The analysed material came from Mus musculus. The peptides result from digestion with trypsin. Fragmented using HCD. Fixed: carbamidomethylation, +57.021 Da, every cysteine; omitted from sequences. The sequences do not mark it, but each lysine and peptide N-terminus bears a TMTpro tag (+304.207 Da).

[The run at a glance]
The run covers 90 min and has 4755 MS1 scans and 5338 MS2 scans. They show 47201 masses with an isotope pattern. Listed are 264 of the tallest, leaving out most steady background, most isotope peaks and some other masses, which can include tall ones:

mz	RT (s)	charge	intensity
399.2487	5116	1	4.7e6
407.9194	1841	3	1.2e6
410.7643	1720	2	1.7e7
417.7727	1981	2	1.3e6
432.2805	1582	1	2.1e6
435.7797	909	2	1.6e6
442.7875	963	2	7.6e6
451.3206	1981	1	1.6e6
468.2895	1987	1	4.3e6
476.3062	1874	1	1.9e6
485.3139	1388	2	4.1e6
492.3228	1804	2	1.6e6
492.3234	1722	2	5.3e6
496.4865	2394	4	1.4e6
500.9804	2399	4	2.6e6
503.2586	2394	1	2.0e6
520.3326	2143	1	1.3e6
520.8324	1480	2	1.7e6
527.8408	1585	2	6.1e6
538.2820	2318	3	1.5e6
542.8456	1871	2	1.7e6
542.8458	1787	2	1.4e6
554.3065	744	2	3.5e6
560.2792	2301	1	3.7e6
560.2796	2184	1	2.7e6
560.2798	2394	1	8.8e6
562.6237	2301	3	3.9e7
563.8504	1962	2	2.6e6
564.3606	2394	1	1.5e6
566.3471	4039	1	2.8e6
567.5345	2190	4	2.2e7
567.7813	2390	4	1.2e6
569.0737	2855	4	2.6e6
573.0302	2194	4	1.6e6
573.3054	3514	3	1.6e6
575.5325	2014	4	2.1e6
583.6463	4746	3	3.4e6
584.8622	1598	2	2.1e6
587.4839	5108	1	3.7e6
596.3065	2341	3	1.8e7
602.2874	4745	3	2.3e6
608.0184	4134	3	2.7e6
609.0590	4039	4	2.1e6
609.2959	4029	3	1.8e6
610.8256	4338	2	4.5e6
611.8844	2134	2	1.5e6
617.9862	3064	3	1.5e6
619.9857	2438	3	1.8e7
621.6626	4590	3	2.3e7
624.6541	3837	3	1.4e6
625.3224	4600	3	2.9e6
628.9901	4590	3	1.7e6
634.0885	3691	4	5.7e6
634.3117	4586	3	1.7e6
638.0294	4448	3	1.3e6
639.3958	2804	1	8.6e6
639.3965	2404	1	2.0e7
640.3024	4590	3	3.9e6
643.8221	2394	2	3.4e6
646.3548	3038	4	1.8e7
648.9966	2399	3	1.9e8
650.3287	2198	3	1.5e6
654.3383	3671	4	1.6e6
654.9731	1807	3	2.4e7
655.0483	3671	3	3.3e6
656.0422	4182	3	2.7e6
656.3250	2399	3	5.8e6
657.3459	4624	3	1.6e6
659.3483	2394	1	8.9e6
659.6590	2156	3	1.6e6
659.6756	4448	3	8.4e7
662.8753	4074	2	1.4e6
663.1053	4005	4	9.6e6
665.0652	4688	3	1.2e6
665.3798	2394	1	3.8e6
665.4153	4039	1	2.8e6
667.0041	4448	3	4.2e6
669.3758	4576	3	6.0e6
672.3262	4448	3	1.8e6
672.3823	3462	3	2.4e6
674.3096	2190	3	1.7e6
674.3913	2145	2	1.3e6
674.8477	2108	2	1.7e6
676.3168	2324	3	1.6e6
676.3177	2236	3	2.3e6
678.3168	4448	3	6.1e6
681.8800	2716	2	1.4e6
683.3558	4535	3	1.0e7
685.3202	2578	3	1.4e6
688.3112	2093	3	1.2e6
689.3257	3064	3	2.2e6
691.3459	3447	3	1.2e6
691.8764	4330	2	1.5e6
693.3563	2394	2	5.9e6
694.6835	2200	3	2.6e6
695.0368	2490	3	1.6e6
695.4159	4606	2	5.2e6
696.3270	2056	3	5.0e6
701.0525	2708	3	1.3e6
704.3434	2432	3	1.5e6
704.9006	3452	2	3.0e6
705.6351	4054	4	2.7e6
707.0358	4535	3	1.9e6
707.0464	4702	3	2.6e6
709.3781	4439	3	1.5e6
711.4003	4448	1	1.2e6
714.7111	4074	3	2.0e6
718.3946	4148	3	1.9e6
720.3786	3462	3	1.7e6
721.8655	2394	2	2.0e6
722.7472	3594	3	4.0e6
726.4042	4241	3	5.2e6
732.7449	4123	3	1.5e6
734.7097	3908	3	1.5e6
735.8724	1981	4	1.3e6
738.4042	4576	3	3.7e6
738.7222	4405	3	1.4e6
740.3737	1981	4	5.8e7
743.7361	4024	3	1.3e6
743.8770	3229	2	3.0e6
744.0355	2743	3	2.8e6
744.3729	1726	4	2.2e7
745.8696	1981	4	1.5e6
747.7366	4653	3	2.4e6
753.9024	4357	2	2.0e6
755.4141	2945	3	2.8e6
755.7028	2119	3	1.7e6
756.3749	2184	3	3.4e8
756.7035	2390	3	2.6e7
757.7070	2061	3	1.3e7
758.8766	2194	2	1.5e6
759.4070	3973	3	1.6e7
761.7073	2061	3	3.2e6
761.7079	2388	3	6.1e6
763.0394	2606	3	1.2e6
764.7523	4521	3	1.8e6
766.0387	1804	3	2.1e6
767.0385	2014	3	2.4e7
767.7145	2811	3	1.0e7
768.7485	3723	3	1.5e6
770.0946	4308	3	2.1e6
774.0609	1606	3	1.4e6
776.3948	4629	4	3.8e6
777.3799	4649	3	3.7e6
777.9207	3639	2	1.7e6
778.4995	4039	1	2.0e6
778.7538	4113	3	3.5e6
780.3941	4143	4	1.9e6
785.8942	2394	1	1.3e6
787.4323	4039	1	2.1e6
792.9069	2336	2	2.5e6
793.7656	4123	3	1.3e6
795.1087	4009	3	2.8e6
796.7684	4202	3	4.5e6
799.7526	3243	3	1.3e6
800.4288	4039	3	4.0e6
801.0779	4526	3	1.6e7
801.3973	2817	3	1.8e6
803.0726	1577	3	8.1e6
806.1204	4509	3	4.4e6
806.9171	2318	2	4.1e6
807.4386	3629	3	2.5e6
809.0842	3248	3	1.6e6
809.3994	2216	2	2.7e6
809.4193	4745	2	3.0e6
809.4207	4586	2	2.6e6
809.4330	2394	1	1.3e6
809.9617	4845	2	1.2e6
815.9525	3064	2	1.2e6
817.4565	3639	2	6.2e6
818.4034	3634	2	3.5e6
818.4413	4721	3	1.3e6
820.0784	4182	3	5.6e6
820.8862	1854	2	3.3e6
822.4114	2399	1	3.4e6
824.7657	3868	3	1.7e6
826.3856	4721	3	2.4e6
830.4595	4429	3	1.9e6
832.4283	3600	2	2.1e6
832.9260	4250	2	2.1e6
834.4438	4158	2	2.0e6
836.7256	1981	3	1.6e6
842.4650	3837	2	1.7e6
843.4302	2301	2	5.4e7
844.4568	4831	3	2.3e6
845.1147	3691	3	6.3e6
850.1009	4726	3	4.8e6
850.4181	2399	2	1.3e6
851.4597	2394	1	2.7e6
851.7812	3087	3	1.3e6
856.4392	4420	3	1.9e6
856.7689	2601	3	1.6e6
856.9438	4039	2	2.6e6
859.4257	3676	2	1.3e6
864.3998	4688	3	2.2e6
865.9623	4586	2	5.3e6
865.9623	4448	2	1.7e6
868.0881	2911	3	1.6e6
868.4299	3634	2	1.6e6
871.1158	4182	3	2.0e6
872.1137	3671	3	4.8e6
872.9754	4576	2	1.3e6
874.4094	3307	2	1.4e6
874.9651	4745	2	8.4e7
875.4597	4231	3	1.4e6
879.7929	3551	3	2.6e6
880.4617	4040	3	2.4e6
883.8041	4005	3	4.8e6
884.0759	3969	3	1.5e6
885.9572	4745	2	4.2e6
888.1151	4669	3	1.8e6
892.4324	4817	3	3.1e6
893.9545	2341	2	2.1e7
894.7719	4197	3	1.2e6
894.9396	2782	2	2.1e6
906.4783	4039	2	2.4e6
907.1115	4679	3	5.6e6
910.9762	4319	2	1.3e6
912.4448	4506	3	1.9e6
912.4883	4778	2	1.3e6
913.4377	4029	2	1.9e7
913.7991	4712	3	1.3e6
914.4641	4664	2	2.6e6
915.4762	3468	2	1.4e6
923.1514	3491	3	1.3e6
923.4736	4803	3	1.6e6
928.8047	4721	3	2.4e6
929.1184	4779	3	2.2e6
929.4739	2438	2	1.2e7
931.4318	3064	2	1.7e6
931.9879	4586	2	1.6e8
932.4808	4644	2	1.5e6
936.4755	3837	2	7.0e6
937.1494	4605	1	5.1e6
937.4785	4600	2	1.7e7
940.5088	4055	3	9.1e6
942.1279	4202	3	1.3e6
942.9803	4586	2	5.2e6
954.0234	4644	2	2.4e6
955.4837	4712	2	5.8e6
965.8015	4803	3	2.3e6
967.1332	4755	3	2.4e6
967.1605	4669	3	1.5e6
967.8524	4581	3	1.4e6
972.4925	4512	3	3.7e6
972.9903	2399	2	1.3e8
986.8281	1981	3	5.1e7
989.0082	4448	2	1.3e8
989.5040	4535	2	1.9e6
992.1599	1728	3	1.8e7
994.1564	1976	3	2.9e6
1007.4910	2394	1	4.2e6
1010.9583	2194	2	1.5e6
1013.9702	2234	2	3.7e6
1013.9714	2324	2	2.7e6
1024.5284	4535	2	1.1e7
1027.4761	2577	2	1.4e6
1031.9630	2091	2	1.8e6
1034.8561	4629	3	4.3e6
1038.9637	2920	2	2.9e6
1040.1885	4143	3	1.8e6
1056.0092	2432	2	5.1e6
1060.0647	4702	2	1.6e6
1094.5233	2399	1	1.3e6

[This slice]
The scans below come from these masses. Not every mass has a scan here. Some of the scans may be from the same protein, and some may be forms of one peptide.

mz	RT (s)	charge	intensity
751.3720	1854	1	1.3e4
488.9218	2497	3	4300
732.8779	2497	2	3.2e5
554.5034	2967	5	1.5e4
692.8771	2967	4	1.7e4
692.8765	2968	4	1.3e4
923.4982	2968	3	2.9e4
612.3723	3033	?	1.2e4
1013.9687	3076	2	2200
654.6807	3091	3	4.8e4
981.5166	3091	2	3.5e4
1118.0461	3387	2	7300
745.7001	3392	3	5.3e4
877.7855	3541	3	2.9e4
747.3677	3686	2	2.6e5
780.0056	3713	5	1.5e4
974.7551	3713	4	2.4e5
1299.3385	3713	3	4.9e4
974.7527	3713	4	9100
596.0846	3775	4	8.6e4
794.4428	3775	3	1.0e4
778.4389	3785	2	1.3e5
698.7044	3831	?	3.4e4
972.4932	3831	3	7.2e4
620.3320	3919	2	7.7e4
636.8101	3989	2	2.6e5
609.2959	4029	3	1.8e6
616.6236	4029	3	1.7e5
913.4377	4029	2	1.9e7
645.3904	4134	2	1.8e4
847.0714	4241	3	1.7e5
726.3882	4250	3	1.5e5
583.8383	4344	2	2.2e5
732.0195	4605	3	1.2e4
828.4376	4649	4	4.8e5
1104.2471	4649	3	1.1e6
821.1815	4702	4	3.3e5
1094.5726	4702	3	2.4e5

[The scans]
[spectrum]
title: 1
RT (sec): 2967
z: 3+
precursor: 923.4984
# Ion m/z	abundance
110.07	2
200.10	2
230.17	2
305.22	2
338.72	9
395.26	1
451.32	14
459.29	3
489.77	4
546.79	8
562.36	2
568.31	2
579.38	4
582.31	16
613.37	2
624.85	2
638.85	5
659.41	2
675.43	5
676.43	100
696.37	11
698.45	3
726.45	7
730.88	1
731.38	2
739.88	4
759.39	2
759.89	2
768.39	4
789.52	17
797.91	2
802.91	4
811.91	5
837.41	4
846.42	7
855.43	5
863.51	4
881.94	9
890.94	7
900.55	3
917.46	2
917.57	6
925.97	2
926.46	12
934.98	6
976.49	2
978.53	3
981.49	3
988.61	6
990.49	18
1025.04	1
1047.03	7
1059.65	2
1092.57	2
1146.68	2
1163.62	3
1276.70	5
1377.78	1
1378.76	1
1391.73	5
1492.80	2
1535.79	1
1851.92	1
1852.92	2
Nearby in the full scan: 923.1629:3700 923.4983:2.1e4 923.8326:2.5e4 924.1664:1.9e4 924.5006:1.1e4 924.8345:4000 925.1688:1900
Peak identities: 451.32 [y1 +K], 579.38 [y2 +Q], 676.43 [y3 +P], 338.72 [y3++], 789.52 [y4 +L], 395.26 [y4++], 917.57 [y5 +Q], 988.61 [y6 +A], 1059.65 [y7 +A], 1146.68 [y8 +S], 1377.78 [y11 +SGS], 1492.80 [y12 +D], 459.29 [b2 +PG], 613.37 [b4 +PG], 726.45 [b5 +L], 863.51 [b6 +H], 978.53 [b7 +D], 489.77 [b7++], 1092.57 [b8 +N], 546.79 [b8++], 1163.62 [b9 +A], 582.31 [b9++], 1276.70 [b10 +I], 638.85 [b10++], 1391.73 [b11 +D], 696.37 [b11++], 739.88 [b12++ +S], 1535.79 [b13 +G], 768.39 [b13++], 811.91 [b14++ +S], 855.43 [b15++ +S], 890.94 [b16++ +A], 1851.92 [b17 +A], 926.46 [b17++], 990.49 [b18++ +Q], 1047.03 [b19++ +L], 562.36 [y2-NH3], 659.41 [y3-NH3], 900.55 [y5-NH3], 730.88 [b12-H2O++], 759.39 [b13-H2O++], 802.91 [b14-H2O++], 846.42 [b15-H2O++], 881.94 [b16-H2O++], 917.46 [b17-H2O++], 981.49 [b18-H2O++], 698.45 [a5], 200.10 [AQ internal], 110.07 [imm. H], 305.22 [tag ion], 731.38 [b12-H2O++ iso1], 759.89 [b13-H2O++ iso1], 1852.92 [b17 iso1]
Best match: PGPGLHDNAIDSGSSAAQLPQK
Est. probability: 99%
Runners-up: none found
From: Syndecan-3 (Sdc3, Q64519)

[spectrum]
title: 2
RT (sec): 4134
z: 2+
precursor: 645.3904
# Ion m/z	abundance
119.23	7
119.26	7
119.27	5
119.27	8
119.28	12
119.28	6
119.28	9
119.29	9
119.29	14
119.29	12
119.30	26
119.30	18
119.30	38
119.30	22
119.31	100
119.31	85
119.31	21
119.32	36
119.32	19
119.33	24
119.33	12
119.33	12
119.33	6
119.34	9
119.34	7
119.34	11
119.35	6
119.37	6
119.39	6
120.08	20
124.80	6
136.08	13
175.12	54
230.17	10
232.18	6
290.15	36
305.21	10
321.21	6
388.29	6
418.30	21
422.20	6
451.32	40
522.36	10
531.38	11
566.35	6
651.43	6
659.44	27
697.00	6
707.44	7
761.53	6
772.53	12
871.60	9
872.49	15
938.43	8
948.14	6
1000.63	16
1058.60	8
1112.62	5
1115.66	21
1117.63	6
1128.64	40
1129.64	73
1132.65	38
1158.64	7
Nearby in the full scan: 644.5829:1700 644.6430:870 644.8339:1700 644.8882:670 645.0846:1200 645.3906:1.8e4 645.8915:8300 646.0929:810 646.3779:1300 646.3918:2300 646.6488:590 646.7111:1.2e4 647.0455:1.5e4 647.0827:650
Peak identities: 175.12 [y1 +R], 290.15 [y2 +D], 872.49 [y7], 418.30 [b1 +L], 531.38 [b2 +L], 659.44 [b3 +Q], 772.53 [b4 +L], 871.60 [b5 +V], 1000.63 [b6 +E], 1115.66 [b7 +D], 305.21 [tag ion]
Best match: LLQLVEDR
Est. probability: 99%
Runners-up: none found
From: Probable ATP-dependent RNA helicase DDX5 (Ddx5, Q61656)

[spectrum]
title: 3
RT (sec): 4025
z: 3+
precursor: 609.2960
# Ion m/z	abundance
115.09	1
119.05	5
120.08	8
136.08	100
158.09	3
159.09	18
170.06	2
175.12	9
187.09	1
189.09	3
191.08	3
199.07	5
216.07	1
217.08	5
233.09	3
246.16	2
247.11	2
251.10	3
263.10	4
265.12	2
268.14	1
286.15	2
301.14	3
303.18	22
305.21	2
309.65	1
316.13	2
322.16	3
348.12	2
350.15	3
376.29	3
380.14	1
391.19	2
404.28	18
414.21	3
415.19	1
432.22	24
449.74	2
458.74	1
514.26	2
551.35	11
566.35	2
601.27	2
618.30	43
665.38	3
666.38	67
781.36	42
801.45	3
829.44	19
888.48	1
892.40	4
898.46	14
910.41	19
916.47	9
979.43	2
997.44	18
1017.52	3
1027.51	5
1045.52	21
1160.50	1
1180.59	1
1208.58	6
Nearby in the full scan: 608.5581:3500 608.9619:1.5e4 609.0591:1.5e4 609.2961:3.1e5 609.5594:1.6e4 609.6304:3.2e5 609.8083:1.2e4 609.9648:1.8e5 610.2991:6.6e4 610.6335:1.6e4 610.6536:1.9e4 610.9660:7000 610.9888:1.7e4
Peak identities: 175.12 [y1 +R], 246.16 [y2 +A], 303.18 [y3 +G], 432.22 [y4 +E], 618.30 [y5 +W], 309.65 [y5++], 781.36 [y6 +Y], 391.19 [y6++], 910.41 [y7 +E], 997.44 [y8 +S], 1160.50 [y9 +Y], 404.28 [b1 +V], 551.35 [b2 +F], 666.38 [b3 +D], 829.44 [b4 +Y], 916.47 [b5 +S], 1045.52 [b6 +E], 1208.58 [b7 +Y], 158.09 [y1-NH3], 286.15 [y3-NH3], 414.21 [y4-H2O], 415.19 [y4-NH3], 601.27 [y5-NH3], 301.14 [y5-NH3++], 892.40 [y7-H2O], 979.43 [y8-H2O], 898.46 [b5-H2O], 1027.51 [b6-H2O], 376.29 [a1], 801.45 [a4], 888.48 [a5], 1017.52 [a6], 1180.59 [a7], 189.09 [SE-CO internal], 199.07 [SE-H2O internal], 217.08 [SE internal], 233.09 [YS-H2O internal], 251.10 [YS internal], 263.10 [FD internal], 316.13 [WE internal], 322.16 [YW-CO internal], 350.15 [YW internal], 380.14 [YSE internal], 120.08 [imm. F], 136.08 [imm. Y], 159.09 [imm. W], 305.21 [tag ion]
Best match: VFDYSEYWEGAR
Est. probability: 99%
Runners-up: none found
From: Pyruvate carboxylase, mitochondrial (Pc, Q05920)

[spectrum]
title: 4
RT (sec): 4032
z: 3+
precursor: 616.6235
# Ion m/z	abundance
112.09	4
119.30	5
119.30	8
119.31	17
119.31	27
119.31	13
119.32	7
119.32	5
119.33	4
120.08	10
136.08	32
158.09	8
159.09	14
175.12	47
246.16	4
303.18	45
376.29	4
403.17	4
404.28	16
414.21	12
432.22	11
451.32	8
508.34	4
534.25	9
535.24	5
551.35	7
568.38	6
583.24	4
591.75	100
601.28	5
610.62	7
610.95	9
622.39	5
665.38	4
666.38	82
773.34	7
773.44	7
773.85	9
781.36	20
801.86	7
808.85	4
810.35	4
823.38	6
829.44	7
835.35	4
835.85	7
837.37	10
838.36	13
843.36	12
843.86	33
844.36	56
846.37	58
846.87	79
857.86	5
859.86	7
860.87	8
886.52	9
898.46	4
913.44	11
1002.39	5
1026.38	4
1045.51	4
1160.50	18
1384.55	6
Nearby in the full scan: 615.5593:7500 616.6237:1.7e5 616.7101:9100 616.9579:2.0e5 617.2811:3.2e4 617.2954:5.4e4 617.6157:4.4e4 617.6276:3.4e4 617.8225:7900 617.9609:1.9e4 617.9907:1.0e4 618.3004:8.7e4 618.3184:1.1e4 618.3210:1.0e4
Against scan 3, this peptide measures about 21.98 Da heavier. Shared peaks include scan 3's b2, b3, b4, y1, y2, y3, y4 and y6.
Peak identities: 175.12 [y1 +R], 246.16 [y2 +A], 303.18 [y3 +G], 432.22 [y4 +E], 781.36 [y6 +YW], 591.75 [y9++ +YSE(+21.98)], 404.28 [b1 +V], 551.35 [b2 +F], 666.38 [b3 +D], 829.44 [b4 +Y], 158.09 [y1-NH3], 414.21 [y4-H2O], 601.28 [y5-NH3], 1002.39 [y8-NH3], 898.46 [b5-H2O], 376.29 [a1], 610.62 [parent-H2O+++], 610.95 [parent-NH3+++], 112.09 [imm. R-NH3], 120.08 [imm. F], 136.08 [imm. Y], 159.09 [imm. W]
Best match: VFDYSEYWEGAR plus a sodium ion in place of a proton (+21.982 Da), site not determined
Est. probability: 90%
Runners-up: none found
From: Pyruvate carboxylase, mitochondrial (Pc, Q05920)

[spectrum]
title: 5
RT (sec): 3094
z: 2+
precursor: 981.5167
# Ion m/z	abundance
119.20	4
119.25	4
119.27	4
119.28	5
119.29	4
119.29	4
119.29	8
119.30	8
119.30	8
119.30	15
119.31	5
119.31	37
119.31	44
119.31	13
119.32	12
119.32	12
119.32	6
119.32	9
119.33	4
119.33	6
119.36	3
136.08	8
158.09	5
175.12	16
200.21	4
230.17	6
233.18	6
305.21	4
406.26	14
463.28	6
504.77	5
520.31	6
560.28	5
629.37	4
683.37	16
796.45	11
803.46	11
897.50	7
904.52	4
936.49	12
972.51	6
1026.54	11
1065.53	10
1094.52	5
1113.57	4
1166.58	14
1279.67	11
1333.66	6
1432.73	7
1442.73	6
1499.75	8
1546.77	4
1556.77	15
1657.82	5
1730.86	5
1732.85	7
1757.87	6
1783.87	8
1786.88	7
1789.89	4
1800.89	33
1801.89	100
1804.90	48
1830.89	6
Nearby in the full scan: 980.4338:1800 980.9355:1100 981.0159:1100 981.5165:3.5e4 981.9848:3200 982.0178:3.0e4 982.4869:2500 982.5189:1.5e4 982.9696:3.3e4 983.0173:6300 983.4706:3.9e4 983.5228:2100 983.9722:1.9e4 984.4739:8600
Peak identities: 175.12 [y1 +R], 629.37 [y5], 936.49 [y8 +SGY], 1065.53 [y9 +E], 1166.58 [y10 +T], 1279.67 [y11 +L], 1442.73 [y12 +Y], 1499.75 [y13 +G], 1556.77 [y14 +G], 406.26 [b1 +T], 463.28 [b2 +G], 520.31 [b3 +G], 683.37 [b4 +Y], 796.45 [b5 +L], 897.50 [b6 +T], 1026.54 [b7 +E], 1113.57 [b8 +S], 1333.66 [b10 +GY], 1432.73 [b11 +V], 1546.77 [b12 +N], 158.09 [y1-NH3], 972.51 [parent-H2O++], 136.08 [imm. Y], 305.21 [tag ion]
Best match: TGGYLTESGYVNLQR
Est. probability: 99%
Runners-up: none found
From: 5'-3' exoribonuclease 2 (Xrn2, Q9DBR1)

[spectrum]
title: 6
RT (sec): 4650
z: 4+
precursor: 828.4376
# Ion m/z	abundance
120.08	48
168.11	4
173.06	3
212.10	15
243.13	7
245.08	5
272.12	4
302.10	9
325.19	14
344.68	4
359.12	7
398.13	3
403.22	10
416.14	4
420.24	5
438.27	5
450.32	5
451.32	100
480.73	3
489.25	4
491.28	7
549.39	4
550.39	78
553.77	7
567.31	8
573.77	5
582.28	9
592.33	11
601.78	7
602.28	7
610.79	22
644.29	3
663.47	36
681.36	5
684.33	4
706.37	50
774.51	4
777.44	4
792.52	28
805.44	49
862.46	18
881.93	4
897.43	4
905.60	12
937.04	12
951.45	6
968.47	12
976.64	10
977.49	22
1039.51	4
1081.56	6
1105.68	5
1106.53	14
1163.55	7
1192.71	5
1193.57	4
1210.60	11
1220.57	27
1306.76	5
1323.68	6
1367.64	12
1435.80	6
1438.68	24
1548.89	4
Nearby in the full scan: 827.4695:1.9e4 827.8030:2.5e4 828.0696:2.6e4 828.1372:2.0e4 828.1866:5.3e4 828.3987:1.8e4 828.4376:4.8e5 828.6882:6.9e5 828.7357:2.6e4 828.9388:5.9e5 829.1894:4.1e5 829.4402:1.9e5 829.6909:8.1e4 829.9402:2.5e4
Peak identities: 451.32 [y1 +K], 550.39 [y2 +V], 663.47 [y3 +L], 792.52 [y4 +E], 905.60 [y5 +L], 976.64 [y6 +A], 1105.68 [y7 +E], 1192.71 [y8 +S], 1306.76 [y9 +N], 1435.80 [y10 +E], 1548.89 [y11 +L], 937.04 [y14++ +PNI], 420.24 [b1 +D], 491.28 [b2 +A], 592.33 [b3 +T], 706.37 [b4 +N], 805.44 [b5 +V], 862.46 [b6 +G], 977.49 [b7 +D], 1106.53 [b8 +E], 1163.55 [b9 +G], 1220.57 [b10 +G], 1367.64 [b11 +F], 1438.68 [b12 +A], 774.51 [y4-H2O], 777.44 [a5], 173.06 [GD internal], 212.10 [PN internal], 243.13 [LE internal], 245.08 [DE internal], 272.12 [VGD internal], 302.10 [GDE internal], 325.19 [PNI internal], 359.12 [GDEG internal], 438.27 [PNIL internal], 567.31 [PNILE internal], 681.36 [PNILEN internal], 120.08 [imm. F]
Best match: DATNVGDEGGFAPNILENSEALELVK
Est. probability: 99%
Runners-up: none found
From: Gamma-enolase (Eno2, P17183)

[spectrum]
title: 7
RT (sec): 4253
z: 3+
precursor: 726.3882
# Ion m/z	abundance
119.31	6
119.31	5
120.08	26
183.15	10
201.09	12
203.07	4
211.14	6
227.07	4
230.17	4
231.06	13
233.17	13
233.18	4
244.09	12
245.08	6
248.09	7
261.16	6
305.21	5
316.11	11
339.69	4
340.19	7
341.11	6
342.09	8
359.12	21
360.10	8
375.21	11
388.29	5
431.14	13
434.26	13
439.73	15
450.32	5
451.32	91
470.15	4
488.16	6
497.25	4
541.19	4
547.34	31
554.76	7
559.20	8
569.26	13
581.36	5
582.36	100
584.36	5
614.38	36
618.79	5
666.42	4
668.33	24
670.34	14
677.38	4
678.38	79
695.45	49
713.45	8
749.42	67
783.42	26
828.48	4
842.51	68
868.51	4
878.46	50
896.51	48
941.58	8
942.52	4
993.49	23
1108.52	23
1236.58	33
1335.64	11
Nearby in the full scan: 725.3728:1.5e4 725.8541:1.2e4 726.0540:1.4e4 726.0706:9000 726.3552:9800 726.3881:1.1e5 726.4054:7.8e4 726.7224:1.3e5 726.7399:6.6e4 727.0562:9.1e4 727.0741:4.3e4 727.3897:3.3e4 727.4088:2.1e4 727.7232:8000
Peak identities: 451.32 [y1 +K], 582.36 [y2 +M], 695.45 [y3 +L], 842.51 [y4 +F], 941.58 [y5 +V], 434.26 [b1 +E], 547.34 [b2 +I], 678.38 [b3 +M], 749.42 [b4 +A], 878.46 [b5 +E], 993.49 [b6 +D], 1108.52 [b7 +D], 1236.58 [b8 +Q], 1335.64 [b9 +V], 201.09 [AE internal], 203.07 [DD-CO internal], 227.07 [ED-H2O internal], 231.06 [DD internal], 233.17 [FL-CO internal], 244.09 [DQ internal], 245.08 [ED internal], 261.16 [FL internal], 316.11 [AED internal], 342.09 [EDD-H2O internal], 359.12 [DDQ internal], 360.10 [EDD internal], 431.14 [AEDD internal], 488.16 [EDDQ internal], 120.08 [imm. F], 305.21 [tag ion]
Best match: EIMAEDDQVFLMK
Est. probability: 99%
Runners-up: none found
From: Cytoplasmic dynein 1 light intermediate chain 1 (Dync1li1, Q8R1Q8)

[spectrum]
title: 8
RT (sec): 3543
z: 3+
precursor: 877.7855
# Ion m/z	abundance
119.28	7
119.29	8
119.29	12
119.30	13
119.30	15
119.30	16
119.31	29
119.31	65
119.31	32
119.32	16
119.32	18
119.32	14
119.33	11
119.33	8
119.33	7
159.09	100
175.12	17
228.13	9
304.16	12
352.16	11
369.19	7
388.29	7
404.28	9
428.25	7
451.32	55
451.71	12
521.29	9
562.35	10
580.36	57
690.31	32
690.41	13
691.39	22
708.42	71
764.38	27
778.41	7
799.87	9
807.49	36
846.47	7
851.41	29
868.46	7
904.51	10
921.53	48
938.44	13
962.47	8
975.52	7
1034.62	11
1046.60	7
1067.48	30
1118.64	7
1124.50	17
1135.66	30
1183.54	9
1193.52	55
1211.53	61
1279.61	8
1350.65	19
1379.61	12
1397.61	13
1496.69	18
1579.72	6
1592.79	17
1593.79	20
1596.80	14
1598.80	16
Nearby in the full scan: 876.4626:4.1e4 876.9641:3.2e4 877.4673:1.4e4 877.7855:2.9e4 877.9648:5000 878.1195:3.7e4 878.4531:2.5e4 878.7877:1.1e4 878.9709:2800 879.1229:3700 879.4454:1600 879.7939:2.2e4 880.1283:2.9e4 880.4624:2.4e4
Peak identities: 451.32 [y1 +K], 580.36 [y2 +E], 708.42 [y3 +Q], 807.49 [y4 +V], 921.53 [y5 +N], 1034.62 [y6 +L], 1135.66 [y7 +T], 521.29 [b2 +TD], 764.38 [b4 +NE], 851.41 [b5 +S], 938.44 [b6 +S], 1067.48 [b7 +E], 1124.50 [b8 +G], 1211.53 [b9 +S], 1397.61 [b10 +W], 1496.69 [b11 +V], 562.35 [y2-H2O], 690.41 [y3-H2O], 691.39 [y3-NH3], 904.51 [y5-NH3], 1118.64 [y7-NH3], 1193.52 [b9-H2O], 1379.61 [b10-H2O], 1579.72 [b12-H2O], 1183.54 [a9], 228.13 [LN internal], 428.25 [VTLN internal], 159.09 [imm. W]
Best match: TDNESSEGSWVTLNVQEK
Est. probability: 99%
Runners-up: none found
From: Ras GTPase-activating-like protein IQGAP2 (Iqgap2, Q3UQ44)

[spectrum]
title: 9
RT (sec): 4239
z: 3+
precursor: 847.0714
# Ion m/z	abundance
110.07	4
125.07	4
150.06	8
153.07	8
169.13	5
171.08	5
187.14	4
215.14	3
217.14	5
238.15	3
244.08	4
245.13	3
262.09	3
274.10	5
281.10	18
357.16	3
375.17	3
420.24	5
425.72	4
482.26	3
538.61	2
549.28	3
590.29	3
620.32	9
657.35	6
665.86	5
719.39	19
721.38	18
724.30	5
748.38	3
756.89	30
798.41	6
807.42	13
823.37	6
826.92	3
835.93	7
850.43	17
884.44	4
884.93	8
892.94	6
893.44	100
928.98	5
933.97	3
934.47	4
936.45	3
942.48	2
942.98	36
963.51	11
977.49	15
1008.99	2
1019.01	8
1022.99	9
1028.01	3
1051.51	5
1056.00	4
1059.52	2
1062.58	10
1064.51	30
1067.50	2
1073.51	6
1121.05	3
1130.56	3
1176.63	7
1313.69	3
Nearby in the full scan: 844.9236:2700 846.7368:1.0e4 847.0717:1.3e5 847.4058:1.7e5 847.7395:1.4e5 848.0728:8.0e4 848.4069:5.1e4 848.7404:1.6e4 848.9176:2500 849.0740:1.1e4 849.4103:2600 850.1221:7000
Peak identities: 150.06 [y1 +M], 281.10 [y2 +M], 420.24 [b1 +D], 549.28 [b2 +E], 620.32 [b3 +A], 719.39 [b4 +V], 850.43 [b5 +M], 963.51 [b6 +L], 1062.58 [b7 +V], 1176.63 [b8 +N], 1313.69 [b9 +H], 657.35 [b9++], 721.38 [b10++ +Q], 756.89 [b11++ +A], 807.42 [b12++ +T], 835.93 [b13++ +G], 893.44 [b14++ +D], 942.98 [b15++ +V], 1022.99 [b16++ +C], 1073.51 [b17++ +T], 748.38 [b11-NH3++], 798.41 [b12-H2O++], 826.92 [b13-H2O++], 884.44 [b14-H2O++], 884.93 [b14-NH3++], 933.97 [b15-H2O++], 934.47 [b15-NH3++], 1064.51 [b17-H2O++], 1121.05 [b18-H2O++], 187.14 [TL-CO internal], 215.14 [TL internal], 217.14 [ML-CO internal], 244.08 [CT-H2O internal], 245.13 [ML internal], 262.09 [CT internal], 274.10 [TGD internal], 357.16 [CTL-H2O internal], 375.17 [CTL internal], 110.07 [imm. H]
Best match: DEAVMLVNHQATGDVCTLMM
Est. probability: 99%
Runners-up: none found
From: Acyl-CoA:lysophosphatidylglycerol acyltransferase 1 (Lpgat1, Q91YX5)

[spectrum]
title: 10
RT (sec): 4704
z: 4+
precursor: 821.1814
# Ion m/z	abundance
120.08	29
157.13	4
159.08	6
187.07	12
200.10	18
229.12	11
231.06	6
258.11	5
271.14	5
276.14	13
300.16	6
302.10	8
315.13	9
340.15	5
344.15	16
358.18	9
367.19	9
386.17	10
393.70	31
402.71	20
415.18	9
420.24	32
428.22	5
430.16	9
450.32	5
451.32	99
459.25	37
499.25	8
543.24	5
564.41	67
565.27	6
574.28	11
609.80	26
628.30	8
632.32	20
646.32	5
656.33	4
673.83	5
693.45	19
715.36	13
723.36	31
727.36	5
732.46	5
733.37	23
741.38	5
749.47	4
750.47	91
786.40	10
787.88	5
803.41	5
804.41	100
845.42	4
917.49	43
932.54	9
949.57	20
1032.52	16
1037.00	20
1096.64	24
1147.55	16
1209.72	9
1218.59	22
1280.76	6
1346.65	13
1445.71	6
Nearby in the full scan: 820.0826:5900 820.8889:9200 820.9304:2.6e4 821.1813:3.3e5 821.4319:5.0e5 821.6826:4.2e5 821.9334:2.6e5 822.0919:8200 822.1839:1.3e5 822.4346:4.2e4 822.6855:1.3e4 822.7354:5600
Peak identities: 451.32 [y1 +K], 564.41 [y2 +L], 693.45 [y3 +E], 750.47 [y4 +G], 949.57 [y6 +QA], 1096.64 [y7 +F], 1209.72 [y8 +L], 1280.76 [y9 +A], 420.24 [b1 +D], 632.32 [b3 +PD], 733.37 [b4 +T], 804.41 [b5 +A], 917.49 [b6 +I], 1032.52 [b7 +D], 1147.55 [b8 +D], 1218.59 [b9 +A], 1346.65 [b10 +Q], 1445.71 [b11 +V], 732.46 [y4-H2O], 932.54 [y6-NH3], 715.36 [b4-H2O], 786.40 [b5-H2O], 159.08 [DA-CO internal], 187.07 [DA internal], 200.10 [AQ internal], 229.12 [ID internal], 231.06 [DD internal], 258.11 [AGE internal], 271.14 [AQA internal], 276.14 [FQ internal], 300.16 [AID internal], 302.10 [DDA internal], 315.13 [DAQ internal], 344.15 [IDD internal], 386.17 [DAQA internal], 415.18 [AIDD internal], 428.22 [AQVE internal], 430.16 [DDAQ internal], 120.08 [imm. F]
Best match: DPDTAIDDAQVELDAQALFQAGELK
Est. probability: 99%
Runners-up: none found
From: Annexin A5 (Anxa5, P48036)

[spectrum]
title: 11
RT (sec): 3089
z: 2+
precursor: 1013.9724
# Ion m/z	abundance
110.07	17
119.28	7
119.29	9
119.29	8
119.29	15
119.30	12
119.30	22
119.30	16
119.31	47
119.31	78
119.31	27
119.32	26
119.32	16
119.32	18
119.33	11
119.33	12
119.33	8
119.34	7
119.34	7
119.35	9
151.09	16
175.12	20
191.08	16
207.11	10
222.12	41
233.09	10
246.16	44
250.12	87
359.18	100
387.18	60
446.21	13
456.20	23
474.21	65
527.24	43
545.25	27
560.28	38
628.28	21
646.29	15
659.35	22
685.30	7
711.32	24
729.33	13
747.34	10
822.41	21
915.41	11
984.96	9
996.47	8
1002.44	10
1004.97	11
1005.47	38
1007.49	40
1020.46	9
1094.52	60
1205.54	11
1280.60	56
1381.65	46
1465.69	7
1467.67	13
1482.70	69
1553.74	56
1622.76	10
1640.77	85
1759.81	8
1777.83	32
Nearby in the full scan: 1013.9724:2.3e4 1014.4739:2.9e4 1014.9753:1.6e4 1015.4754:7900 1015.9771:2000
Peak identities: -
Best match: unidentified

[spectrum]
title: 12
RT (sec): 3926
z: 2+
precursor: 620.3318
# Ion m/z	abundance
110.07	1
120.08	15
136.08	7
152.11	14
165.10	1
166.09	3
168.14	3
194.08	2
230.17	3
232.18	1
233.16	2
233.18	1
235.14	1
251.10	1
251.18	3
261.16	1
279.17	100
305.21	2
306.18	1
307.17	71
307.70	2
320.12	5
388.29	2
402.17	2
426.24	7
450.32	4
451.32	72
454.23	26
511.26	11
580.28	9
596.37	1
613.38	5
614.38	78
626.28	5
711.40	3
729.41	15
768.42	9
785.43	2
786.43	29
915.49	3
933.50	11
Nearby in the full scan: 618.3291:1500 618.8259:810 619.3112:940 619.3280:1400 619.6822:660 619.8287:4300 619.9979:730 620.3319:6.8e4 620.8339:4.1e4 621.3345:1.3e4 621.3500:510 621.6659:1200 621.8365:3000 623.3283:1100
Peak identities: -
Best match: no confident match

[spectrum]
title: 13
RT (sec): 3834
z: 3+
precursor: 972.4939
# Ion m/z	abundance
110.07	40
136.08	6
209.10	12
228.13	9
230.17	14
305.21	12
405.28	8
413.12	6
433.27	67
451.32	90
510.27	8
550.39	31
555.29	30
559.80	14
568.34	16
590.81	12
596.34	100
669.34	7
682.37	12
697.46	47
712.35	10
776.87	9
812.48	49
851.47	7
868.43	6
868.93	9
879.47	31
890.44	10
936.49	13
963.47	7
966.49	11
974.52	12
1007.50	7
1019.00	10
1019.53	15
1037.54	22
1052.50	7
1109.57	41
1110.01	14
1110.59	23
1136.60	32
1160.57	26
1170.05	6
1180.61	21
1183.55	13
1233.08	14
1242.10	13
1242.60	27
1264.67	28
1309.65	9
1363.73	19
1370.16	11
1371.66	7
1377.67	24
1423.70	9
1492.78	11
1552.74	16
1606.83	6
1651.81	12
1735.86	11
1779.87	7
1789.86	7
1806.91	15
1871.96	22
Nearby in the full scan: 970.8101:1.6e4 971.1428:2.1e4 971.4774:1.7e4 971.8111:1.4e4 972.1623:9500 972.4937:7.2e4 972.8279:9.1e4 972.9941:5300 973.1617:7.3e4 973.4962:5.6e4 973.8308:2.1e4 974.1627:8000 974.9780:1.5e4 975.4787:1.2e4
Peak identities: 451.32 [y1 +K], 550.39 [y2 +V], 697.46 [y3 +F], 812.48 [y4 +D], 1109.57 [y6 +HC], 555.29 [y6++], 1180.61 [y7 +A], 590.81 [y7++], 1309.65 [y8 +E], 1423.70 [y9 +N], 712.35 [y9++], 1552.74 [y10 +E], 776.87 [y10++], 1651.81 [y11 +V], 1779.87 [y12 +Q], 890.44 [y12++], 1019.00 [y15++ +GTV], 1160.57 [y17++ +PW], 1242.10 [y18++ +Y], 433.27 [b1 +Q], 596.34 [b2 +Y], 879.47 [b4 +PW], 936.49 [b5 +G], 1037.54 [b6 +T], 1136.60 [b7 +V], 1264.67 [b8 +Q], 1363.73 [b9 +V], 1492.78 [b10 +E], 1606.83 [b11 +N], 1735.86 [b12 +E], 1806.91 [b13 +A], 1052.50 [b15++ +HC], 1110.01 [b16++ +D], 1183.55 [b17++ +F], 1233.08 [b18++ +V], 1019.53 [b6-H2O], 1789.86 [b13-NH3], 963.47 [b14-H2O++], 405.28 [a1], 568.34 [a2], 851.47 [a4], 966.49 [parent-H2O+++], 209.10 [AH internal], 228.13 [VQ internal], 413.12 [HCD internal], 669.34 [PWGTVQ internal], 110.07 [imm. H], 136.08 [imm. Y], 305.21 [tag ion], 1242.60 [y18++ iso1]
Best match: QYPWGTVQVENEAHCDFVK
Est. probability: 99%
Runners-up: none found
From: Septin-6 (Septin6, Q9R1T4)

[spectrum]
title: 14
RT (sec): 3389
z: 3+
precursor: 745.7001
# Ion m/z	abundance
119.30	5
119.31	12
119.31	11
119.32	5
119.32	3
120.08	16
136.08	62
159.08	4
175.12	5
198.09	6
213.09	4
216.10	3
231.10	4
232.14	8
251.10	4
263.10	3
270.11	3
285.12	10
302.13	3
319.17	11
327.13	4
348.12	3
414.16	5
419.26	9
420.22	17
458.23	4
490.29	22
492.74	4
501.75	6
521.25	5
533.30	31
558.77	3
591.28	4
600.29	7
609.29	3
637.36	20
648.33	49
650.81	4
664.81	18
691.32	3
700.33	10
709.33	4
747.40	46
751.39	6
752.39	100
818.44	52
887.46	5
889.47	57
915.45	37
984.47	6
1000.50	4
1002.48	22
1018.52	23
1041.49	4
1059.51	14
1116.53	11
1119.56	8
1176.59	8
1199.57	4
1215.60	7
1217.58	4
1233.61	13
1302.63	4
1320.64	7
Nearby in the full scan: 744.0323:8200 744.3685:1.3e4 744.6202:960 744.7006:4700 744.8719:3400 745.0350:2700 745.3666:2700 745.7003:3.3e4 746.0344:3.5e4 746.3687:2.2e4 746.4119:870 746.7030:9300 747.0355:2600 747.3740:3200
Peak identities: 175.12 [y1 +R], 232.14 [y2 +G], 319.17 [y3 +S], 420.22 [y4 +T], 533.30 [y5 +L], 648.33 [y6 +D], 747.40 [y7 +V], 818.44 [y8 +A], 889.47 [y9 +A], 1018.52 [y10 +E], 1119.56 [y11 +T], 1176.59 [y12 +G], 1233.61 [y13 +G], 1320.64 [y14 +S], 419.26 [b1 +N], 490.29 [b2 +A], 637.36 [b3 +F], 752.39 [b4 +D], 915.45 [b5 +Y], 1002.48 [b6 +S], 1059.51 [b7 +G], 1116.53 [b8 +G], 1217.58 [b9 +T], 1000.50 [y10-H2O], 1215.60 [y13-H2O], 1302.63 [y14-H2O], 984.47 [b6-H2O], 1041.49 [b7-H2O], 1199.57 [b9-H2O], 887.46 [a5], 159.08 [GT internal], 198.09 [GGT-H2O internal], 213.09 [TE-H2O internal], 216.10 [GGT internal], 231.10 [TE internal], 251.10 [YS internal], 263.10 [FD internal], 302.13 [TEA internal], 120.08 [imm. F], 136.08 [imm. Y]
Best match: NAFDYSGGTEAAVDLTSGR
Est. probability: 99%
Runners-up: none found
From: Protein piccolo (Pclo, Q9QYX7)

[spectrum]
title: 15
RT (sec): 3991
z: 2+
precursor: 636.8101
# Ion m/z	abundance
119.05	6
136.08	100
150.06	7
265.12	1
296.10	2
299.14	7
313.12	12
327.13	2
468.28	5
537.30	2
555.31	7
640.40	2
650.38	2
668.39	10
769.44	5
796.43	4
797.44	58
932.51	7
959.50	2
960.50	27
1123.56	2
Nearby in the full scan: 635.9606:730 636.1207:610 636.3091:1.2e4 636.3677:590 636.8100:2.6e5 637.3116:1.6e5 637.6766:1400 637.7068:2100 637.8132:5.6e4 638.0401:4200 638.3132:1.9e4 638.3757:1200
Peak identities: 150.06 [y1 +M], 313.12 [y2 +Y], 468.28 [b1 +Y], 555.31 [b2 +S], 668.39 [b3 +L], 797.44 [b4 +E], 960.50 [b5 +Y], 1123.56 [b6 +Y], 537.30 [b2-H2O], 650.38 [b3-H2O], 640.40 [a3], 769.44 [a4], 932.51 [a5], 299.14 [YY-CO internal], 327.13 [YY internal], 136.08 [imm. Y]
Best match: YSLEYYM
Est. probability: 99%
Runners-up: none found
From: Pyruvate carboxylase, mitochondrial (Pc, Q05920)

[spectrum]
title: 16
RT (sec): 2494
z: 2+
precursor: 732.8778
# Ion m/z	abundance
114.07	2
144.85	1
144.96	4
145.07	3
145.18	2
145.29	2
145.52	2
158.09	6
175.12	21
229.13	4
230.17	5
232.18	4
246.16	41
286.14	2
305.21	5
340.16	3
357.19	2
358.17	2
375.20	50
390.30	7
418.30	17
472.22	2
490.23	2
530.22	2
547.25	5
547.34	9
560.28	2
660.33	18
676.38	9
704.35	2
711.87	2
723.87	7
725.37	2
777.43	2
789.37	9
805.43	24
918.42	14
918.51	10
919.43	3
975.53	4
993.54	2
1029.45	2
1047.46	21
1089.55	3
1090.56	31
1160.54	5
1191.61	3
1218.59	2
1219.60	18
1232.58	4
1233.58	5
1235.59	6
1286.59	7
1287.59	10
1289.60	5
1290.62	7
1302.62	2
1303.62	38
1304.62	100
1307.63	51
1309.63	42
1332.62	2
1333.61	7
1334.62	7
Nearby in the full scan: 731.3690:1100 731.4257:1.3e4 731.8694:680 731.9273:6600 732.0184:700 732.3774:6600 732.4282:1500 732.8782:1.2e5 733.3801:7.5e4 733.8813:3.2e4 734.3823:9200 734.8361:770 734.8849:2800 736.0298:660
Peak identities: 175.12 [y1 +R], 246.16 [y2 +A], 375.20 [y3 +E], 490.23 [y4 +D], 547.25 [y5 +G], 660.33 [y6 +L], 789.37 [y7 +E], 918.42 [y8 +E], 1047.46 [y9 +E], 418.30 [b1 +I], 547.34 [b2 +E], 676.38 [b3 +E], 805.43 [b4 +E], 918.51 [b5 +L], 975.53 [b6 +G], 1090.56 [b7 +D], 1219.60 [b8 +E], 158.09 [y1-NH3], 229.13 [y2-NH3], 357.19 [y3-H2O], 358.17 [y3-NH3], 472.22 [y4-H2O], 530.22 [y5-NH3], 1029.45 [y9-H2O], 390.30 [a1], 777.43 [a4], 1191.61 [a8], 723.87 [parent-H2O++], 286.14 [LGD internal], 305.21 [tag ion]
Best match: IEEELGDEAR
Est. probability: 99%
Runners-up: none found
From: Gamma-enolase (Eno2, P17183)

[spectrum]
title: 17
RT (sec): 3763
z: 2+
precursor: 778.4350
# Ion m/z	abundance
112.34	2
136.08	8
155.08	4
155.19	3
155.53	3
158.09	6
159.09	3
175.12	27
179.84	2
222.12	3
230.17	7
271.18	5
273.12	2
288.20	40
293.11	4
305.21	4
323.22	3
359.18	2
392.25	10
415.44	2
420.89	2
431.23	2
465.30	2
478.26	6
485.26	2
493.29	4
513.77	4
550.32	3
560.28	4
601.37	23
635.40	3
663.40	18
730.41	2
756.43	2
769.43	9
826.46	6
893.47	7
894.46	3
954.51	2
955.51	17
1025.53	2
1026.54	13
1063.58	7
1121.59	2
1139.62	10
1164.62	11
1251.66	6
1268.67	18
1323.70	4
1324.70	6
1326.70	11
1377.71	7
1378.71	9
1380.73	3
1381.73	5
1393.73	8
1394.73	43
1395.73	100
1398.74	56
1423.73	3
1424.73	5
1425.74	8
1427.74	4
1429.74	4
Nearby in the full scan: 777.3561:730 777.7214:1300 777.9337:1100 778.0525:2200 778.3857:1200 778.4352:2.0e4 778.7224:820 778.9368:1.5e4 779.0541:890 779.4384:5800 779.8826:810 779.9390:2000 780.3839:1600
Peak identities: 175.12 [y1 +R], 288.20 [y2 +L], 601.37 [y5 +ALE], 730.41 [y6 +E], 893.47 [y7 +Y], 1063.58 [y9 +GI], 1164.62 [y10 +T], 392.25 [b1 +S], 493.29 [b2 +T], 550.32 [b3 +G], 663.40 [b4 +I], 826.46 [b5 +Y], 955.51 [b6 +E], 1026.54 [b7 +A], 1139.62 [b8 +L], 1268.67 [b9 +E], 158.09 [y1-NH3], 271.18 [y2-NH3], 465.30 [a2], 635.40 [a4], 769.43 [parent-H2O++], 293.11 [YE internal], 136.08 [imm. Y], 305.21 [tag ion]
Best match: STGIYEALELR
Est. probability: 99%
Runners-up: none found
From: Gamma-enolase (Eno2, P17183) (or a close relative)

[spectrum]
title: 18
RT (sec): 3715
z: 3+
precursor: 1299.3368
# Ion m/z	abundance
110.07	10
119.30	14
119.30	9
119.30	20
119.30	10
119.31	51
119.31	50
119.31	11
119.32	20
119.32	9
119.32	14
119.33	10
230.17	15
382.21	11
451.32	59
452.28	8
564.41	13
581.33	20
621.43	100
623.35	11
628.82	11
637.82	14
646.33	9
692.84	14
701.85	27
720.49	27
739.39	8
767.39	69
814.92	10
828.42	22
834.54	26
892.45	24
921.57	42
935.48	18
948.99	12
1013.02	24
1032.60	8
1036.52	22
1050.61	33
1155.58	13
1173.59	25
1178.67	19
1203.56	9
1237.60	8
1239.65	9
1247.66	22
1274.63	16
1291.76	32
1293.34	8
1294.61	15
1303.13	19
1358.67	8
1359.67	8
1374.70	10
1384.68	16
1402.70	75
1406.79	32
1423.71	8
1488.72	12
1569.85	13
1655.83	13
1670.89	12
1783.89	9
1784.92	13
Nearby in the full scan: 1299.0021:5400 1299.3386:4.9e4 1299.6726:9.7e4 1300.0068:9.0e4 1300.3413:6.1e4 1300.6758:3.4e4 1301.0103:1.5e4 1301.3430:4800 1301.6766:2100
Peak identities: 451.32 [y1 +K], 564.41 [y2 +L], 621.43 [y3 +G], 720.49 [y4 +V], 834.54 [y5 +N], 921.57 [y6 +S], 1050.61 [y7 +E], 1178.67 [y8 +Q], 1291.76 [y9 +L], 1406.79 [y10 +D], 1569.85 [y11 +Y], 1670.89 [y12 +T], 1247.66 [y20++], 452.28 [b1 +F], 581.33 [b2 +E], 767.39 [b4 +GE], 935.48 [b6 +PA], 1036.52 [b7 +T], 1173.59 [b8 +H], 1274.63 [b9 +T], 637.82 [b9++], 1402.70 [b10 +Q], 701.85 [b10++], 1655.83 [b13 +PGV], 828.42 [b13++], 1783.89 [b14 +Q], 892.45 [b14++], 948.99 [b15++ +L], 1013.02 [b16++ +Q], 1303.13 [b21++], 1359.67 [b22++ +L], 1423.71 [b23++ +Q], 1032.60 [y7-H2O], 1155.58 [b8-H2O], 628.82 [b9-H2O++], 1384.68 [b10-H2O], 692.84 [b10-H2O++], 1294.61 [b21-NH3++], 739.39 [a4], 1374.70 [a10], 1293.34 [parent-H2O+++], 382.21 [QPGV internal], 623.35 [PGVQLQ internal], 110.07 [imm. H]
Best match: FEGEPATHTQPGVQLQSNTYDLQESNVGLK
Est. probability: 99%
Runners-up: none found
From: Septin-6 (Septin6, Q9R1T4)

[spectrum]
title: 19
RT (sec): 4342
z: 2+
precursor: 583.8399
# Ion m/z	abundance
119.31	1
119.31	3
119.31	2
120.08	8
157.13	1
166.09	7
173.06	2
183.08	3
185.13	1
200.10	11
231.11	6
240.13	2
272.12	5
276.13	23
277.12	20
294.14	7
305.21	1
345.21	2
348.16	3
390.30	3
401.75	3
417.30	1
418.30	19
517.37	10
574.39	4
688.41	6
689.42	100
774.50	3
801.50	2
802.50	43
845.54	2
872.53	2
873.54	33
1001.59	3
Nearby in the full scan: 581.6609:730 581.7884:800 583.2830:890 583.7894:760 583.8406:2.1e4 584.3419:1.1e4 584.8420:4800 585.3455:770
Peak identities: 166.09 [y1 +F], 294.14 [y2 +Q], 418.30 [b1 +I], 517.37 [b2 +V], 574.39 [b3 +G], 689.42 [b4 +D], 802.50 [b5 +L], 873.54 [b6 +A], 1001.59 [b7 +Q], 276.13 [y2-H2O], 277.12 [y2-NH3], 348.16 [y3-NH3], 390.30 [a1], 774.50 [a5], 845.54 [a6], 157.13 [LA-CO internal], 173.06 [GD internal], 185.13 [LA internal], 200.10 [AQ internal], 272.12 [VGD internal], 120.08 [imm. F], 305.21 [tag ion]
Best match: IVGDLAQF
Est. probability: 99%
Runners-up: none found
From: Pyruvate carboxylase, mitochondrial (Pc, Q05920)

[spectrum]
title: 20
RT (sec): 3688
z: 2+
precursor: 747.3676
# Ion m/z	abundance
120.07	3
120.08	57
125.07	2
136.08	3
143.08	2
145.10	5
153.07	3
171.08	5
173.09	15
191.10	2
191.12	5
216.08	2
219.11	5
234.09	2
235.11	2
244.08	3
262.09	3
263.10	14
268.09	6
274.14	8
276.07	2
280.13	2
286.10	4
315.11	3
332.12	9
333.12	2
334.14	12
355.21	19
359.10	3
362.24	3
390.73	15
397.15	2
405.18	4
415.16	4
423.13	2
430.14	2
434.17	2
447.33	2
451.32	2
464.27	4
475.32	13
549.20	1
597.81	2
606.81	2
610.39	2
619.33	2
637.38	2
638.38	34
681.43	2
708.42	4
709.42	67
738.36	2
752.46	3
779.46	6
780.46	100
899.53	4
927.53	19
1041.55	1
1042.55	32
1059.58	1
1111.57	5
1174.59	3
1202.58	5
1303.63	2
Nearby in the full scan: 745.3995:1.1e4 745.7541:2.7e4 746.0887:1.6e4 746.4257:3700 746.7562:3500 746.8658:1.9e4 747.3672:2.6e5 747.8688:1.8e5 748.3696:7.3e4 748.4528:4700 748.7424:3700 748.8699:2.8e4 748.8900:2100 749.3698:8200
Peak identities: 120.07 [y1 +T], 191.10 [y2 +A], 362.24 [b1 +G], 475.32 [b2 +L], 638.38 [b3 +Y], 709.42 [b4 +A], 780.46 [b5 +A], 927.53 [b6 +F], 1042.55 [b7 +D], 1202.58 [b8 +C], 1303.63 [b9 +T], 173.09 [y2-H2O], 274.14 [y3-H2O], 434.17 [y4-H2O], 549.20 [y5-H2O], 447.33 [a2], 610.39 [a3], 681.43 [a4], 752.46 [a5], 899.53 [a6], 1174.59 [a8], 738.36 [parent-H2O++], 143.08 [AA internal], 191.12 [AF-CO internal], 219.11 [AF internal], 234.09 [CT-CO internal], 235.11 [YA internal], 244.08 [CT-H2O internal], 262.09 [CT internal], 263.10 [FD internal], 276.07 [DC internal], 315.11 [CTA-H2O internal], 333.12 [CTA internal], 334.14 [AFD internal], 405.18 [AAFD internal], 423.13 [FDC internal], 120.08 [imm. F], 136.08 [imm. Y]
Best match: GLYAAFDCTAT
Est. probability: 99%
Runners-up: none found
From: Pyruvate carboxylase, mitochondrial (Pc, Q05920)

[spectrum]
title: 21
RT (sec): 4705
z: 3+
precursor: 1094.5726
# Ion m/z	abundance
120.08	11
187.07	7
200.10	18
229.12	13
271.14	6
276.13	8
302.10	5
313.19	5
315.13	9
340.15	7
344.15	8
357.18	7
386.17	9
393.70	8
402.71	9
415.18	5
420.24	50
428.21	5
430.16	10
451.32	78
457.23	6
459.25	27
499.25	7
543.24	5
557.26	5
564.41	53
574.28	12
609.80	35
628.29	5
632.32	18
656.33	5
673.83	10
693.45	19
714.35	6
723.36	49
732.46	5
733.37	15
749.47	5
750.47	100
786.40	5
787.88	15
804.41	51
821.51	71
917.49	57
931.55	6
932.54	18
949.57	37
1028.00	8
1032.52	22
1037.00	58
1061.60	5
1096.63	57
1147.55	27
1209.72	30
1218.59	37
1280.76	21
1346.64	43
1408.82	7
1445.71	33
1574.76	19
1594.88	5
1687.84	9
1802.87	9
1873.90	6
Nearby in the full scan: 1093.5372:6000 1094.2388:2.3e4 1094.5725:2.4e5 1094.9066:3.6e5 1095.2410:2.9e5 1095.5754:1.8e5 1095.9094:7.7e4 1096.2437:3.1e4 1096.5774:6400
Same neutral mass as scan 10, in a different charge state and at about the same time. Shared peaks include scan 10's y1, y2, y3, y4, y6, y7, y8 and y9.
Peak identities: 451.32 [y1 +K], 564.41 [y2 +L], 693.45 [y3 +E], 750.47 [y4 +G], 821.51 [y5 +A], 949.57 [y6 +Q], 1096.63 [y7 +F], 1209.72 [y8 +L], 1280.76 [y9 +A], 1408.82 [y10 +Q], 1594.88 [y12 +DA], 420.24 [b1 +D], 632.32 [b3 +PD], 733.37 [b4 +T], 804.41 [b5 +A], 917.49 [b6 +I], 1032.52 [b7 +D], 1147.55 [b8 +D], 1218.59 [b9 +A], 1346.64 [b10 +Q], 1445.71 [b11 +V], 1574.76 [b12 +E], 1687.84 [b13 +L], 1802.87 [b14 +D], 1873.90 [b15 +A], 732.46 [y4-H2O], 931.55 [y6-H2O], 932.54 [y6-NH3], 786.40 [b5-H2O], 187.07 [DA internal], 200.10 [AQ internal], 229.12 [ID internal], 271.14 [AQA internal], 276.13 [FQ internal], 302.10 [DDA internal], 313.19 [QAL internal], 315.13 [DAQ internal], 344.15 [IDD internal], 357.18 [QVE internal], 386.17 [DAQA internal], 415.18 [AIDD internal], 428.21 [AQVE internal], 430.16 [DDAQ internal], 457.23 [VELD internal], 120.08 [imm. F]
Best match: DPDTAIDDAQVELDAQALFQAGELK
Est. probability: 99%
Runners-up: none found
From: Annexin A5 (Anxa5, P48036)

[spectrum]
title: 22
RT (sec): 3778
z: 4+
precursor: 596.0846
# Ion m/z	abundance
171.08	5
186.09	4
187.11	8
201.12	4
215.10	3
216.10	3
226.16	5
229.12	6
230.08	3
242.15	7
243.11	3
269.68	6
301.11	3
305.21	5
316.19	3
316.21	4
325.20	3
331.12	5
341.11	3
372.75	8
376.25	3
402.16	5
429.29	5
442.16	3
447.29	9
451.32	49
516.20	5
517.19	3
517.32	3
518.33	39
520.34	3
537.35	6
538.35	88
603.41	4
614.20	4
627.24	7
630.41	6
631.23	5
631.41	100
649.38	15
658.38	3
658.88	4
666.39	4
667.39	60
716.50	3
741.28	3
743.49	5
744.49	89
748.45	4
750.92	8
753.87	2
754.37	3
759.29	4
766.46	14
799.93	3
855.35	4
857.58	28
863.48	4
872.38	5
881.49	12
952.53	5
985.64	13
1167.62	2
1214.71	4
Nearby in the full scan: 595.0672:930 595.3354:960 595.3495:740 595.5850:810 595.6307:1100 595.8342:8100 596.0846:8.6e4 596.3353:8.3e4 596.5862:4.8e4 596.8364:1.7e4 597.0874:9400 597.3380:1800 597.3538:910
Peak identities: 451.32 [y1 +K], 226.16 [y1++], 538.35 [y2 +S], 269.68 [y2++], 667.39 [y3 +E], 766.46 [y4 +V], 881.49 [y5 +D], 952.53 [y6 +A], 1167.62 [y8 +TN], 376.25 [b1 +A], 447.29 [b2 +A], 518.33 [b3 +A], 631.41 [b4 +L], 744.49 [b5 +L], 857.58 [b6 +L], 985.64 [b7 +Q], 1214.71 [b9 +ND], 520.34 [y2-H2O], 649.38 [y3-H2O], 325.20 [y3-H2O++], 748.45 [y4-H2O], 863.48 [y5-H2O], 753.87 [y11-H2O++], 603.41 [a4], 716.50 [a5], 186.09 [NA internal], 187.11 [DV-CO internal], 201.12 [VE-CO internal], 215.10 [DV internal], 216.10 [TN internal], 229.12 [VE internal], 230.08 [ND internal], 242.15 [LQ internal], 243.11 [QN internal], 301.11 [NAD internal], 331.12 [NDT internal], 402.16 [DTNA internal], 305.21 [tag ion], 754.37 [y11-H2O++ iso1]
Best match: AAALLLQNDTNADVESK
Est. probability: 99%
Runners-up: none found
From: 480-kDa ankyrinG (Ank3, W6PPR4)

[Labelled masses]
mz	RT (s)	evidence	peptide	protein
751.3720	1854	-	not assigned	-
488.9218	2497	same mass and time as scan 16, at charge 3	IEEELGDEAR	Eno2
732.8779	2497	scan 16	IEEELGDEAR	Eno2
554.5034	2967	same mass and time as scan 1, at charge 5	PGPGLHDNAIDSGSSAAQLPQK	Sdc3
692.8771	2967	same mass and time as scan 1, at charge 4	PGPGLHDNAIDSGSSAAQLPQK	Sdc3
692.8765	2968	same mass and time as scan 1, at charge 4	PGPGLHDNAIDSGSSAAQLPQK	Sdc3
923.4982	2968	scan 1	PGPGLHDNAIDSGSSAAQLPQK	Sdc3
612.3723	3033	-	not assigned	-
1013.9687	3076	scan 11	not assigned	-
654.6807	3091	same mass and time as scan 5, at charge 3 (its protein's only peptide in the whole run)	TGGYLTESGYVNLQR	Xrn2 (rests on one peptide)
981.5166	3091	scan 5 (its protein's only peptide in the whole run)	TGGYLTESGYVNLQR	Xrn2 (rests on one peptide)
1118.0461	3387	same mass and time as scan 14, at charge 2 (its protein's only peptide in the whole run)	NAFDYSGGTEAAVDLTSGR	Pclo (rests on one peptide)
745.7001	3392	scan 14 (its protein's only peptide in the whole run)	NAFDYSGGTEAAVDLTSGR	Pclo (rests on one peptide)
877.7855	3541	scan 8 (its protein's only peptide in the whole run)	TDNESSEGSWVTLNVQEK	Iqgap2 (rests on one peptide)
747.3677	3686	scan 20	GLYAAFDCTAT	Pc
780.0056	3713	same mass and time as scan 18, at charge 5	FEGEPATHTQPGVQLQSNTYDLQESNVGLK	Septin6
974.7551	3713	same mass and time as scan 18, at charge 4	FEGEPATHTQPGVQLQSNTYDLQESNVGLK	Septin6
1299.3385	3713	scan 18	FEGEPATHTQPGVQLQSNTYDLQESNVGLK	Septin6
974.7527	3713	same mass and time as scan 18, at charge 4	FEGEPATHTQPGVQLQSNTYDLQESNVGLK	Septin6
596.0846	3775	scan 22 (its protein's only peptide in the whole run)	AAALLLQNDTNADVESK	Ank3 (rests on one peptide)
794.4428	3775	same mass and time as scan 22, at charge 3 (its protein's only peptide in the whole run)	AAALLLQNDTNADVESK	Ank3 (rests on one peptide)
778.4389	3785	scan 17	STGIYEALELR	Eno2 (or a close relative)
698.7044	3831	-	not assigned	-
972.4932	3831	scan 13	QYPWGTVQVENEAHCDFVK	Septin6
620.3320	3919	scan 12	not assigned	-
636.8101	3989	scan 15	YSLEYYM	Pc
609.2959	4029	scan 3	VFDYSEYWEGAR	Pc
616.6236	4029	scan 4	VFDYSEYWEGAR with a sodium ion in place of a proton (+21.982 Da) (unlocalised)	Pc
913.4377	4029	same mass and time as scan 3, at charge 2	VFDYSEYWEGAR	Pc
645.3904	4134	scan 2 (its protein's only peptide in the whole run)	LLQLVEDR	Ddx5 (rests on one peptide)
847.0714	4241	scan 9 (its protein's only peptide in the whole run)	DEAVMLVNHQATGDVCTLMM	Lpgat1 (rests on one peptide)
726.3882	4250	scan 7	EIMAEDDQVFLMK	Dync1li1
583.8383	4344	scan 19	IVGDLAQF	Pc
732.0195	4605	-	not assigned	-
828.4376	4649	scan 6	DATNVGDEGGFAPNILENSEALELVK	Eno2
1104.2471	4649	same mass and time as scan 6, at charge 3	DATNVGDEGGFAPNILENSEALELVK	Eno2
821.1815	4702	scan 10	DPDTAIDDAQVELDAQALFQAGELK	Anxa5
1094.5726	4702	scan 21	DPDTAIDDAQVELDAQALFQAGELK	Anxa5

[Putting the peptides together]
- Scans 3, 4, 15, 19 and 20: 4 peptides of Pyruvate carboxylase, mitochondrial (Pc, Q05920). These scans cover residues 718-724, 831-853 and 913-920 of its 1178 residues.
- Scans 6, 16 and 17: 3 peptides of Gamma-enolase (Eno2, P17183). These scans cover residues 40-50, 203-228 and 413-422 of its 434 residues. 1 of the peptides could also come from a close relative.
- Scans 13 and 18: 2 peptides of Septin-6 (Septin6, Q9R1T4). These scans cover residues 67-96 and 255-273 of its 434 residues.